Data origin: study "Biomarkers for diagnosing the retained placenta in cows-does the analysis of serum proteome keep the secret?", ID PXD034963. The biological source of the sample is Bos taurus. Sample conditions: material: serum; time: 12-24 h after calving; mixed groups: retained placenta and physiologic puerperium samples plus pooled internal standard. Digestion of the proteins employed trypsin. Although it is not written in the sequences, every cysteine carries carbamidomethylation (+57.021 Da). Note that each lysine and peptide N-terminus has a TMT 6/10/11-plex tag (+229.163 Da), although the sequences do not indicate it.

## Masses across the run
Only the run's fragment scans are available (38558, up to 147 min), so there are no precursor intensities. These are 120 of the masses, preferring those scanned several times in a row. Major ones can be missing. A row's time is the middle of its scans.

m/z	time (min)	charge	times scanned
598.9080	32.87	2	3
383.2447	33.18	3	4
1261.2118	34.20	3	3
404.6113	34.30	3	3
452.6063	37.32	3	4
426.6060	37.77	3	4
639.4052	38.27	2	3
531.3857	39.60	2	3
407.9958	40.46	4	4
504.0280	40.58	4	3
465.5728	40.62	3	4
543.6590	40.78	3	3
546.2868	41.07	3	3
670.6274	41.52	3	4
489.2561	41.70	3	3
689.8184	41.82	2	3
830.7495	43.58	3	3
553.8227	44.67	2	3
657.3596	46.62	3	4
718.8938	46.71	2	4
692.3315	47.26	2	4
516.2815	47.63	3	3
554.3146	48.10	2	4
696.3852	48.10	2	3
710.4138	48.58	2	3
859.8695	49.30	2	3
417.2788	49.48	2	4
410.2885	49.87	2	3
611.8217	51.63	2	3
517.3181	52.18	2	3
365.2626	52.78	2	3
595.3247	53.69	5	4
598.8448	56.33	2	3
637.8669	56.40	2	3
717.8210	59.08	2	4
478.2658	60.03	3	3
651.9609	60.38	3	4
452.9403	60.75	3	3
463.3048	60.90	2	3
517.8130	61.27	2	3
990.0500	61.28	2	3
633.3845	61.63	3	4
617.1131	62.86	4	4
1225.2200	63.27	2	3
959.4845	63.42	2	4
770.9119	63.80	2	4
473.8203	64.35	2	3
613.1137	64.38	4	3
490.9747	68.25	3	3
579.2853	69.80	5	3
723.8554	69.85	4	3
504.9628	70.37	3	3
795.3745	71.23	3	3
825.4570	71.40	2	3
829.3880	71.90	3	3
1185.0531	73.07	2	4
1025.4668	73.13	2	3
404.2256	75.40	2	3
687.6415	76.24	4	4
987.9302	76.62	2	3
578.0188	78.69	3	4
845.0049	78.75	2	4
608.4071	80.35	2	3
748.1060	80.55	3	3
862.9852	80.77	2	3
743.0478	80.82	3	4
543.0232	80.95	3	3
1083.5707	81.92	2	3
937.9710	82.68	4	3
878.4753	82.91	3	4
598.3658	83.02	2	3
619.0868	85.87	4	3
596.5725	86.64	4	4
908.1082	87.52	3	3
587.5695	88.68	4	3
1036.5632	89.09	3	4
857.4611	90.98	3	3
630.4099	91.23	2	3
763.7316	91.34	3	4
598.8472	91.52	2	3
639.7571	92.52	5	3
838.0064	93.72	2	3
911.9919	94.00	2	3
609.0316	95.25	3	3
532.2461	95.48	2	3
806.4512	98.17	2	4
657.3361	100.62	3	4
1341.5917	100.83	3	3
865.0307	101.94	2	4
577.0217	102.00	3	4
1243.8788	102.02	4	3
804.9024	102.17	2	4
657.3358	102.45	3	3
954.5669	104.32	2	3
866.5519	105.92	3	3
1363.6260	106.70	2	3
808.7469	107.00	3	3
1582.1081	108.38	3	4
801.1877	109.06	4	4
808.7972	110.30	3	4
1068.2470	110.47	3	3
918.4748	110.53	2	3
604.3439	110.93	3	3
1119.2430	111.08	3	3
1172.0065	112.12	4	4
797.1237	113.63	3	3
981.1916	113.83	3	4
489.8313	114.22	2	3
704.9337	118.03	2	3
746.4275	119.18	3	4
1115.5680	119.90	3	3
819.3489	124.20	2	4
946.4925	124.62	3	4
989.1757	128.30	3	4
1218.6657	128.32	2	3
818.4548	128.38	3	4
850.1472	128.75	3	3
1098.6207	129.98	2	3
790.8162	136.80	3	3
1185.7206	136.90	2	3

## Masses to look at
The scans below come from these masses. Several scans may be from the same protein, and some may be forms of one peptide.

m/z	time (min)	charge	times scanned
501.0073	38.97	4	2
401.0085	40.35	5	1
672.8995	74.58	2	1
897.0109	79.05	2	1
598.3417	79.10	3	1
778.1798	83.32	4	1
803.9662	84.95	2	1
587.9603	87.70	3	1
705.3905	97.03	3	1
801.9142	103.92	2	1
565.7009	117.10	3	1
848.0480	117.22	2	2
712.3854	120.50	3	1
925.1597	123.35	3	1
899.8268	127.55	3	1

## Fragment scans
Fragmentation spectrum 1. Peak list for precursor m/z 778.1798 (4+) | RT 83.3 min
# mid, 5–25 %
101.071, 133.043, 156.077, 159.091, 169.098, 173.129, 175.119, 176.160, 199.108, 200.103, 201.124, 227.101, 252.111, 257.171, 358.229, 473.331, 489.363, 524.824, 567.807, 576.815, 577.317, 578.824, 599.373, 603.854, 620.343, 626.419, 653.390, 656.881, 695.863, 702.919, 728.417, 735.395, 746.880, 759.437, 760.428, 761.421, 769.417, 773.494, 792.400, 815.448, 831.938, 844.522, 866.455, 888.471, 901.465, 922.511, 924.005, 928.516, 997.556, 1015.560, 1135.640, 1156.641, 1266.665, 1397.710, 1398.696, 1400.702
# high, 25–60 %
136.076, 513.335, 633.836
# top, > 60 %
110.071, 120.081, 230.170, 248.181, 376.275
Suggested sequence: QLQESLSHNPELGLAQGSFAFIHK (0.99)
Protein: SERPINA10 protein (SERPINA10, A5PJ69)
Fragment matches: 101.07: immonium Q; 110.07: immonium H; 120.08: immonium F; 173.13: internal SL-CO; 199.11: internal PE-CO; 200.10: internal AQ; 201.12: internal SL; 227.10: internal PE; 230.17: cleaved tag; 252.11: internal HN; 257.17: y2²⁺; 358.23: b1; 376.28: y1; 513.34: y2; 567.81: b8-H2O²⁺; 576.82: b8²⁺; 577.32: b8²⁺+i; 599.37: b3; 626.42: y3; 633.84: b9²⁺; 728.42: b4; 746.88: b11²⁺; 773.49: y4; 815.45: b5; 831.94: b13²⁺; 844.52: y5; 888.47: b14²⁺; 922.51: y15²⁺; 924.01: b15²⁺; 997.56: b7-H2O; 1015.56: b7; 1135.64: y8; 1266.67: b9

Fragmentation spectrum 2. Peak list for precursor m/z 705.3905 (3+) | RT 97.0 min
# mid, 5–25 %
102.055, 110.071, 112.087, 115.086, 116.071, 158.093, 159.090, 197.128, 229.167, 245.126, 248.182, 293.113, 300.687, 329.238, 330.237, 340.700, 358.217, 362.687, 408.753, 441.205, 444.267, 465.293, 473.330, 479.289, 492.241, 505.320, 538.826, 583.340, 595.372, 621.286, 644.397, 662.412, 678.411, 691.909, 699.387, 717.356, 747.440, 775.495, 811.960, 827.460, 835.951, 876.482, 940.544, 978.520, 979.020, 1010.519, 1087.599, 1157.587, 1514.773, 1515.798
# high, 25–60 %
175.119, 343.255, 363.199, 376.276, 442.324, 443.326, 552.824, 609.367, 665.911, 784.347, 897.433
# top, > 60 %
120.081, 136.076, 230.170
Suggested sequence: VDRPFLFIIYEETSR (0.99)
Protein: SERPINA10 protein (SERPINA10, A5PJ69)
Fragment matches: 102.06: immonium E; 112.09: immonium R-NH3; 120.08: immonium F; 136.08: immonium Y; 158.09: y1-NH3; 175.12: y1; 230.17: cleaved tag; 245.13: y2-NH3; 293.11: internal YE; 300.69: b3²⁺; 329.24: b1; 340.70: b4-NH3²⁺; 363.20: y3; 444.27: b2; 479.29: b6²⁺; 492.24: y4; 552.82: b7²⁺; 583.34: b3-NH3; 609.37: b8²⁺; 621.29: y5; 665.91: b9²⁺; 699.39: precursor-H2O³⁺; 747.44: b10²⁺; 784.35: y6; 811.96: b11²⁺; 827.46: b5-NH3; 835.95: y13²⁺; 876.48: b12²⁺; 897.43: y7; 940.54: b6-NH3; 1010.52: y8; 1157.59: y9; 1514.77: y12

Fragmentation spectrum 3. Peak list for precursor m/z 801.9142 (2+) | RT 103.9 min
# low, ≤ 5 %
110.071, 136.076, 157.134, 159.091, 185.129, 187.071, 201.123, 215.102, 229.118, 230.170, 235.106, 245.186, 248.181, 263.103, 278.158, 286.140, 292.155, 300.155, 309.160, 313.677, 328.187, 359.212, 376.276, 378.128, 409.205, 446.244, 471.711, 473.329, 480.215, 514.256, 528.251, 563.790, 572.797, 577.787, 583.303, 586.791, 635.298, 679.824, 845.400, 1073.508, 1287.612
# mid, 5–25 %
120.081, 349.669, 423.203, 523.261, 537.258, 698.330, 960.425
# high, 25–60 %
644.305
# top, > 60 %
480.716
Suggested sequence: ESHDFDLVDALL (0.99)
Protein: Kininogen-1 (KNG1, P01044) (or a close relative)
Fragment matches: 110.07: immonium H; 120.08: immonium F; 157.13: internal AL-CO; 185.13: internal AL; 187.07: internal DA; 201.12: internal DL-CO; 215.10: internal VD; 229.12: internal DL; 230.17: cleaved tag; 235.11: internal DF-CO; 245.19: y2; 263.10: internal DF; 286.14: internal VDA; 300.16: internal DAL; 328.19: internal DLV; 359.21: b1; 378.13: internal DFD; 446.24: b2; 471.71: b6-H2O²⁺; 480.72: b6²⁺; 528.25: b7-H2O²⁺; 537.26: b7²⁺; 577.79: b8-H2O²⁺; 583.30: b3; 586.79: b8²⁺; 635.30: b9-H2O²⁺; 644.31: b9²⁺; 679.82: b10²⁺; 698.33: b4; 845.40: b5; 960.43: b6; 1073.51: b7; 1287.61: b9

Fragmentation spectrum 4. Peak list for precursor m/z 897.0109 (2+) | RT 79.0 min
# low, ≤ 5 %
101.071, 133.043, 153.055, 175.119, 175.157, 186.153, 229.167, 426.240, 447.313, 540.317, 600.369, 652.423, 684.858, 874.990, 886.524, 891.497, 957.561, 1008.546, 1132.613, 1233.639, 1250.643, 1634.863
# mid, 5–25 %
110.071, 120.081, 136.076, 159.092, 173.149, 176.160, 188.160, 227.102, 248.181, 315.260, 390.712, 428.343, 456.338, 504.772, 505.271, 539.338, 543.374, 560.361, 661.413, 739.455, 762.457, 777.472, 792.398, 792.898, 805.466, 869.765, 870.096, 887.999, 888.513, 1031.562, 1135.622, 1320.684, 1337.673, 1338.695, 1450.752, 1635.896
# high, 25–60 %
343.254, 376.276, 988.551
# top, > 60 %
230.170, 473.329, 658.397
Suggested sequence: LISDFPETTSPK (0.99)
Protein: Kininogen-1 (KNG1, P01044) (or a close relative)
Fragment matches: 120.08: immonium F; 227.10: internal PE; 230.17: cleaved tag; 315.26: a1; 343.25: b1; 376.28: y1; 428.34: a2; 456.34: b2; 473.33: y2; 543.37: b3; 560.36: y3; 658.40: b4; 661.41: y4; 762.46: y5; 777.47: a5; 805.47: b5; 888.00: precursor-H2O²⁺; 891.50: y6; 988.55: y7; 1031.56: b7; 1132.61: b8; 1135.62: y8; 1250.64: y9; 1320.68: b10; 1337.67: y10; 1450.75: y11

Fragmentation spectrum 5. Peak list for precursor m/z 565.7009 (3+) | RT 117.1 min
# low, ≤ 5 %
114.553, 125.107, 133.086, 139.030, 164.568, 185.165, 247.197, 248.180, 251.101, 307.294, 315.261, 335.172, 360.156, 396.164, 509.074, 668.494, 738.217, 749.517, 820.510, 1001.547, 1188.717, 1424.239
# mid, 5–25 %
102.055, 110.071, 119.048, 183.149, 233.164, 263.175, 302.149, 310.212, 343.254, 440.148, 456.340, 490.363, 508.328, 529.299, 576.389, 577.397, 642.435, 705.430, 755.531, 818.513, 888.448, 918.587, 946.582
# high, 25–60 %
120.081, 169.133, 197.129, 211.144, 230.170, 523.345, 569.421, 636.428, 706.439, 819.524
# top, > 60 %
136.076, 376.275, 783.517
Suggested sequence: LILVDYILFK (0.99)
Protein: SERPINA10 protein (SERPINA10, A5PJ69)
Fragment matches: 120.08: immonium F; 136.08: immonium Y; 230.17: cleaved tag; 315.26: a1; 343.25: b1; 376.28: y1; 456.34: b2; 523.35: y2; 569.42: b3; 636.43: y3; 668.49: b4; 749.52: y4; 783.52: b5; 918.59: a6; 946.58: b6

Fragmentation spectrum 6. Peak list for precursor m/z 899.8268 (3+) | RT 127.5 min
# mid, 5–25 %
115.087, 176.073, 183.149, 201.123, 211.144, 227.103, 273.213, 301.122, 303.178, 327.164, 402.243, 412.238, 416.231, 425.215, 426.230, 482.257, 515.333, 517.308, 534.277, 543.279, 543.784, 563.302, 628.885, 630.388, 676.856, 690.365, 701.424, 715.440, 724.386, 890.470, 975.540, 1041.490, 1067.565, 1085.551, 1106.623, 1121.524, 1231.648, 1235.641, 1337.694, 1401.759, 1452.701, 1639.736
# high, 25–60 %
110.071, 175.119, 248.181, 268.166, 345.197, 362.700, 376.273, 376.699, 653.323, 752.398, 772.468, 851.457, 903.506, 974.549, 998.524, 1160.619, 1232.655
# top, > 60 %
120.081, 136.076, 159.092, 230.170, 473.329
Suggested sequence: HDGNVVFSPLGLAWAMAALTLGAR with an M+1 precursor (0.98)
Protein: SERPINA10 protein (SERPINA10, A5PJ69)
Fragment matches: 110.07: immonium H; 120.08: immonium F; 159.09: immonium W; 175.12: y1; 183.15: internal PL-CO; 211.14: internal PL; 230.17: cleaved tag; 268.17: internal PLG; 303.18: y3; 327.16: b4²⁺; 376.70: b5²⁺; 426.23: b6²⁺; 482.26: b2; 517.31: y5; 534.28: b8-H2O²⁺; 543.28: b8²⁺; 543.78: b8²⁺+i; 630.39: y6; 653.32: b4; 676.86: b11²⁺; 701.42: y7; 724.39: b12-H2O²⁺; 752.40: b5; 772.47: y8; 851.46: b6; 903.51: y9; 974.55: y10; 998.52: b7; 1067.57: b8-H2O; 1085.55: b8; 1160.62: y11; 1231.65: y12; 1232.66: y12+i; 1401.76: y14

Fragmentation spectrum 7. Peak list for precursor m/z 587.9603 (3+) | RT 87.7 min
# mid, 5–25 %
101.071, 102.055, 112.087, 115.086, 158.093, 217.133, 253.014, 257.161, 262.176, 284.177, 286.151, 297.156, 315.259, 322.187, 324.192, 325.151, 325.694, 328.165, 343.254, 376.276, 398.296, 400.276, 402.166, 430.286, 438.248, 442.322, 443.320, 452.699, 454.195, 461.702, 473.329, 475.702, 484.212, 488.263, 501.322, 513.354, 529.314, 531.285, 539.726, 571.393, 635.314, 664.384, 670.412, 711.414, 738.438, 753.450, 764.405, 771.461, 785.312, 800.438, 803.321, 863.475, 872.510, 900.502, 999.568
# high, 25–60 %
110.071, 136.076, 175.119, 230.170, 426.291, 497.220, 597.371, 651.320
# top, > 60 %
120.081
Suggested sequence: no confident match

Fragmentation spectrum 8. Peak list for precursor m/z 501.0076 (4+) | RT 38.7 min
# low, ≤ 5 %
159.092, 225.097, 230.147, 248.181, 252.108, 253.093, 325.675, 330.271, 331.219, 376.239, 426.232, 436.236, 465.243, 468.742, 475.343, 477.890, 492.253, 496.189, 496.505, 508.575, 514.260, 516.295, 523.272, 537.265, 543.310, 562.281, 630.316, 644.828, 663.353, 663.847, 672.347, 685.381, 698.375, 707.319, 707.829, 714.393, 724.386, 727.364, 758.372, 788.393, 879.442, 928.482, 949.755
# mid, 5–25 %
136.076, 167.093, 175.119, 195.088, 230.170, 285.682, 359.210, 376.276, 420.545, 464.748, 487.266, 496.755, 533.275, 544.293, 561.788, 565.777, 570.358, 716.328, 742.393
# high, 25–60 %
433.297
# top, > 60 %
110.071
Suggested sequence: EQGPTHGHGWDHGK (0.99)
Protein: Kininogen-1 (KNG1, P01044) (or a close relative)
Fragment matches: 110.07: immonium H; 159.09: immonium W; 167.09: internal HG-CO; 195.09: internal HG; 225.10: internal DH-CO; 230.17: cleaved tag; 252.11: internal GHG; 253.09: internal DH; 285.68: y3²⁺; 331.22: a1; 359.21: b1; 376.28: y1; 420.55: y9³⁺; 433.30: y2; 436.24: y5²⁺; 464.75: y6²⁺; 468.74: b7²⁺; 477.89: b11³⁺; 487.27: b2; 496.51: precursor-H2O⁴⁺; 496.76: precursor-NH3⁴⁺; 516.30: a3; 533.28: y7²⁺; 537.27: b8²⁺; 544.29: b3; 561.79: y8²⁺; 565.78: b9²⁺; 570.36: y3; 630.32: y9²⁺; 685.38: y4; 707.32: b11-H2O²⁺; 707.83: b11-NH3²⁺; 714.39: a5; 716.33: b11²⁺; 724.39: b5-H2O; 742.39: b5; 879.44: b6; 928.48: y6

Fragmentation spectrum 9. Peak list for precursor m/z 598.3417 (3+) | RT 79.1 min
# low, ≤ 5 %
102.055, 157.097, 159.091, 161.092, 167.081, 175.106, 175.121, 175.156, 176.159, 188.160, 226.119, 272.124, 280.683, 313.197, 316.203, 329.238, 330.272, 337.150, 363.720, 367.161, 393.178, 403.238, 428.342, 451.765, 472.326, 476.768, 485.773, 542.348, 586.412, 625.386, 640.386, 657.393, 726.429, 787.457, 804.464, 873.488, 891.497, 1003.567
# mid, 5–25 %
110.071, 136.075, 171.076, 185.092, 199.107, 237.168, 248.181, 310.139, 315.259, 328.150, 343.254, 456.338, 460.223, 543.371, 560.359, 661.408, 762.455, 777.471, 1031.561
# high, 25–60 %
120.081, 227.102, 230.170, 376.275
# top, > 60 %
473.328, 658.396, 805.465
Same neutral mass as scan 4, in a different charge state and at about the same time. Shared peaks include scan 4's b5, b7, y1, y2, y3, y4, y5 and y6.
Suggested sequence: LISDFPETTSPK (0.99)
Protein: Kininogen-1 (KNG1, P01044) (or a close relative)
Fragment matches: 102.06: immonium E; 120.08: immonium F; 157.10: internal SP-CO; 167.08: internal SP-H2O; 185.09: internal SP; 199.11: internal PE-CO; 227.10: internal PE; 230.17: cleaved tag; 237.17: y2²⁺; 280.68: y3²⁺; 310.14: internal PET-H2O; 315.26: a1; 328.15: internal PET; 343.25: b1; 376.28: y1; 428.34: a2; 456.34: b2; 473.33: y2; 485.77: y7-H2O²⁺; 542.35: y3-H2O; 543.37: b3; 560.36: y3; 640.39: b4-H2O; 658.40: b4; 661.41: y4; 762.46: y5; 777.47: a5; 787.46: b5-H2O; 805.47: b5; 873.49: y6-H2O; 891.50: y6; 1003.57: a7; 1031.56: b7

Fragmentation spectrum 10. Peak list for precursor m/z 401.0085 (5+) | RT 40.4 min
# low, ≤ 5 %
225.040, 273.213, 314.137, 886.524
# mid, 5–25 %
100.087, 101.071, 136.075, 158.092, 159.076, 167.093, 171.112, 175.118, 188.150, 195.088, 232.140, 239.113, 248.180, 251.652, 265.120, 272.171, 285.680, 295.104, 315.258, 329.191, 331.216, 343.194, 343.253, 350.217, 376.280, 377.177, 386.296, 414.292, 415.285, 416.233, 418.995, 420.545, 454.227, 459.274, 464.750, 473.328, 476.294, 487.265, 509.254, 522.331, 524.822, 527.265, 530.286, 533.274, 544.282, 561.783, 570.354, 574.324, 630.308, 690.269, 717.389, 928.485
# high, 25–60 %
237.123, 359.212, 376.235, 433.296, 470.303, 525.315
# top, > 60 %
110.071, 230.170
The same neutral mass as scan 8, in a different charge state, but 2 min later. The peaks in common include scan 8's y3, y3²⁺, y6, y6²⁺, y7²⁺, y8²⁺, y9²⁺ and y9³⁺.
Suggested sequence: EQGPTHGHGWDHGK (0.99)
Protein: Kininogen-1 (KNG1, P01044) (or a close relative)
Fragment matches: 101.07: immonium Q; 110.07: immonium H; 230.17: cleaved tag; 285.68: y3²⁺; 331.22: a1; 343.19: y4²⁺; 359.21: b1; 376.28: y1; 415.29: y2-H2O; 420.55: y9³⁺; 433.30: y2; 454.23: y10³⁺; 459.27: a2; 464.75: y6²⁺; 487.27: b2; 527.27: b3-NH3; 533.27: y7²⁺; 561.78: y8²⁺; 570.35: y3; 630.31: y9²⁺; 928.49: y6

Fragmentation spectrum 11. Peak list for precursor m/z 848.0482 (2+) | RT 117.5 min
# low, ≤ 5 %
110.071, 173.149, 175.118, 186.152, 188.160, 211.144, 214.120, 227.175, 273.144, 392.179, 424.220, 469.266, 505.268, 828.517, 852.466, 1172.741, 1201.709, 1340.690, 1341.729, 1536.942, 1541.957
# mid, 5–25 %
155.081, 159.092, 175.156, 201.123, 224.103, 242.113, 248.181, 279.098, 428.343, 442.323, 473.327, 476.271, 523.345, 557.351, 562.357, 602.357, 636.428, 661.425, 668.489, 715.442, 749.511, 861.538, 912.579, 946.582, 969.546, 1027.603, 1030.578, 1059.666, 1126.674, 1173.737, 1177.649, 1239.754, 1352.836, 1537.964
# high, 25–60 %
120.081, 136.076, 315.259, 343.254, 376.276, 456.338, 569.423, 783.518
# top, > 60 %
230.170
The same neutral mass as scan 5, in a different charge state and at about the same time. The peaks in common include scan 5's b3, b4, b5, b6, y1, y2, y3 and y4.
Suggested sequence: LILVDYILFK (0.99)
Protein: SERPINA10 protein (SERPINA10, A5PJ69)
Fragment matches: 120.08: immonium F; 136.08: immonium Y; 227.18: internal IL; 230.17: cleaved tag; 279.10: internal DY; 315.26: a1; 343.25: b1; 376.28: y1; 392.18: internal DYI; 428.34: a2; 456.34: b2; 505.27: internal DYIL; 523.35: y2; 569.42: b3; 636.43: y3; 668.49: b4; 749.51: y4; 783.52: b5; 912.58: y5; 946.58: b6; 1027.60: y6; 1059.67: b7; 1126.67: y7; 1172.74: b8; 1173.74: b8+i; 1239.75: y8; 1352.84: y9

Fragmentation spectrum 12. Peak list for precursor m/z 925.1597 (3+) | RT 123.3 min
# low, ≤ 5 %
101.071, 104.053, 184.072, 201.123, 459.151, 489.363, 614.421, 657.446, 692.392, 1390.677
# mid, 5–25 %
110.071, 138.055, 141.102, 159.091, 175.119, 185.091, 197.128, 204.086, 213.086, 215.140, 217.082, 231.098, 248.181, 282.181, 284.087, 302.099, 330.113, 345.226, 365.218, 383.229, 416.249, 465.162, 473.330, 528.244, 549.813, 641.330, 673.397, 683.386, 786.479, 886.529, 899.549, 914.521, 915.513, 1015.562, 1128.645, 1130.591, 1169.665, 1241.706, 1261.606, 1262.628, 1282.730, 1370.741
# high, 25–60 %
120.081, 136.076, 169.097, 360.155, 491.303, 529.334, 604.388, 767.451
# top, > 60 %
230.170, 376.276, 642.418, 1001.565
Suggested sequence: WLIPFDPALTEMDTFYLDK (0.99)
Protein: SERPINA10 protein (SERPINA10, A5PJ69)
Fragment matches: 104.05: immonium M; 120.08: immonium F; 136.08: immonium Y; 141.10: internal PA-CO; 159.09: immonium W; 169.10: internal PA; 185.09: internal DP-CO; 197.13: internal LT-H2O; 213.09: internal DP; 215.14: internal LT; 217.08: internal DT; 230.17: cleaved tag; 231.10: internal TE; 282.18: internal PAL; 360.16: internal PFD; 376.28: y1; 383.23: internal PALT; 416.25: b1; 491.30: y2; 528.24: internal PFDPA; 529.33: b2; 604.39: y3; 614.42: a3; 641.33: internal PFDPAL; 642.42: b3; 767.45: y4; 914.52: y5; 1001.57: b6; 1015.56: y6; 1130.59: y7; 1169.67: b8; 1282.73: b9; 1390.68: y9

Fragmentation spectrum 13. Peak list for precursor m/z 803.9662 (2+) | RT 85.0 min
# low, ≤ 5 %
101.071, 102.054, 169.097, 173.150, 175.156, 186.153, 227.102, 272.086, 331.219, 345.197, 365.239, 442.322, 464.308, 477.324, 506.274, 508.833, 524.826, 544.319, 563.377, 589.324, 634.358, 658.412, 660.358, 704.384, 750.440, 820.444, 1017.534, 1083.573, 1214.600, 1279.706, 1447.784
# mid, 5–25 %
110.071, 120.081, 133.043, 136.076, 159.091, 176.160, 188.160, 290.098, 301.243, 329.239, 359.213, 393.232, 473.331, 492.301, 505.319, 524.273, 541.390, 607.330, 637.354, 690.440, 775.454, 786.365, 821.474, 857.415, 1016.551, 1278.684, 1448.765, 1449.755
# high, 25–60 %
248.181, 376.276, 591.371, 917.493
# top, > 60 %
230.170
Suggested sequence: VYVVPWEEK (0.99)
Protein: Kininogen-1 (KNG1, P01044) (or a close relative)
Fragment matches: 102.05: immonium E; 136.08: immonium Y; 159.09: immonium W; 230.17: cleaved tag; 301.24: a1; 329.24: b1; 376.28: y1; 464.31: a2; 492.30: b2; 505.32: y2; 563.38: a3; 591.37: b3; 634.36: y3; 690.44: b4; 820.44: y4; 917.49: y5; 1278.68: y8

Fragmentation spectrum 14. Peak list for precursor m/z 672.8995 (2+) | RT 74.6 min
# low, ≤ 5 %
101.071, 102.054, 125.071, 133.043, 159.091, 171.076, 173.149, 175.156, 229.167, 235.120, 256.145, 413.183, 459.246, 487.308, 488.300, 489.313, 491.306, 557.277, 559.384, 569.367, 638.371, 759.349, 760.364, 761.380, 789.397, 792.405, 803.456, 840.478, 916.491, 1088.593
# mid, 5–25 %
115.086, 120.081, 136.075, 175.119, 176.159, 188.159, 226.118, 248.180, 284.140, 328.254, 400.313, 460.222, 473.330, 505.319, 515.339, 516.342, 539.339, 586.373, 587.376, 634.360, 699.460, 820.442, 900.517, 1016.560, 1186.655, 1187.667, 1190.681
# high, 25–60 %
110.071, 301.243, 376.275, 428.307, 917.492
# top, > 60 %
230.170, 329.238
Relative to scan 13, this peptide measures about 262.13 Da lighter. The peaks in common include that scan's b1, y1, y2, y3, y4 and y5. Moved by the same mass: that scan's b4 to 428.31 (b2 here), y8 to 1016.56 (y6 here).
Suggested sequence: VVPWEEK (0.99)
Protein: Kininogen-1 (KNG1, P01044) (or a close relative)
Fragment matches: 102.05: immonium E; 159.09: immonium W; 230.17: cleaved tag; 256.15: internal PW-CO; 284.14: internal PW; 301.24: a1; 329.24: b1; 376.28: y1; 400.31: a2; 413.18: internal PWE; 428.31: b2; 459.25: y5²⁺; 487.31: y2-H2O; 505.32: y2; 634.36: y3; 820.44: y4; 840.48: b5; 917.49: y5; 1016.56: y6

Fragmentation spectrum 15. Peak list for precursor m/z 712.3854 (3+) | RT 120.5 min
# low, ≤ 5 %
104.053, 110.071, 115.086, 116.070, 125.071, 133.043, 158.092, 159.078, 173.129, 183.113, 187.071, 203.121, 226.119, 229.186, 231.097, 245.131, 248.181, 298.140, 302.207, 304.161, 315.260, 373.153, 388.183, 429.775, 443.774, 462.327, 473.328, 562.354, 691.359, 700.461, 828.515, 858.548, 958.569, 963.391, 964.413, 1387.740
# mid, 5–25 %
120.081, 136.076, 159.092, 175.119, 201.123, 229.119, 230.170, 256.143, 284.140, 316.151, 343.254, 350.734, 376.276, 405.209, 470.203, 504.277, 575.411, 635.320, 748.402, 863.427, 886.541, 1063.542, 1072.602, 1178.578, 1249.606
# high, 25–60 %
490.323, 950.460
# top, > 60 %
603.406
Suggested sequence: IFLPWADLSDLMVTER (0.99)
Protein: SERPINA10 protein (SERPINA10, A5PJ69)
Fragment matches: 104.05: immonium M; 120.08: immonium F; 158.09: y1-NH3; 159.08: internal AD-CO; 159.09: immonium W; 173.13: internal LS-CO; 175.12: y1; 183.11: internal LS-H2O; 187.07: internal AD; 201.12: internal LS; 229.12: internal DL; 230.17: cleaved tag; 231.10: internal TE; 245.13: internal LM; 256.14: internal PW-CO; 284.14: internal PW; 298.14: internal DLS-H2O; 304.16: y2; 315.26: a1; 316.15: internal DLS; 343.25: b1; 373.15: internal WAD; 388.18: y3-NH3; 405.21: y3; 462.33: a2; 470.20: internal PWAD; 490.32: b2; 504.28: y4; 575.41: a3; 603.41: b3; 635.32: y5; 700.46: b4; 748.40: y6; 858.55: a5; 863.43: y7; 886.54: b5; 950.46: y8; 1063.54: y9; 1072.60: b7; 1178.58: y10; 1249.61: y11; 1387.74: b10

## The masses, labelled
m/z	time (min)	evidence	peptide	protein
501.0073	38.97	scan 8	EQGPTHGHGWDHGK	KNG1 (or a close relative)
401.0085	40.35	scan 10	EQGPTHGHGWDHGK	KNG1 (or a close relative)
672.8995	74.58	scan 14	VVPWEEK	KNG1 (or a close relative)
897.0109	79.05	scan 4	LISDFPETTSPK	KNG1 (or a close relative)
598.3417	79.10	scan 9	LISDFPETTSPK	KNG1 (or a close relative)
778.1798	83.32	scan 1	QLQESLSHNPELGLAQGSFAFIHK	SERPINA10
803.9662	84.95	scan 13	VYVVPWEEK	KNG1 (or a close relative)
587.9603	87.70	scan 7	unlabelled	-
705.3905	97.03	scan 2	VDRPFLFIIYEETSR	SERPINA10
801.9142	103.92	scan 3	ESHDFDLVDALL	KNG1 (or a close relative)
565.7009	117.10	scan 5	LILVDYILFK	SERPINA10
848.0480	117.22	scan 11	LILVDYILFK	SERPINA10
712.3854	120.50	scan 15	IFLPWADLSDLMVTER	SERPINA10
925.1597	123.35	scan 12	WLIPFDPALTEMDTFYLDK	SERPINA10
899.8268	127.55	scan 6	HDGNVVFSPLGLAWAMAALTLGAR with an M+1 precursor	SERPINA10

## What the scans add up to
- Scans 1, 2, 5, 6, 11, 12 and 15: 6 peptides of SERPINA10 protein (SERPINA10, A5PJ69). These scans cover residues 96-119, 155-178, 238-247, 250-268, 368-383 and 424-438 of its 452 residues.
- Scans 3, 4, 8, 9, 10, 13 and 14: 5 peptides of Kininogen-1 (KNG1, P01044). These scans cover residues 354-362, 421-434, 579-590 and 610-621 of its 621 residues. Each could also come from a close relative.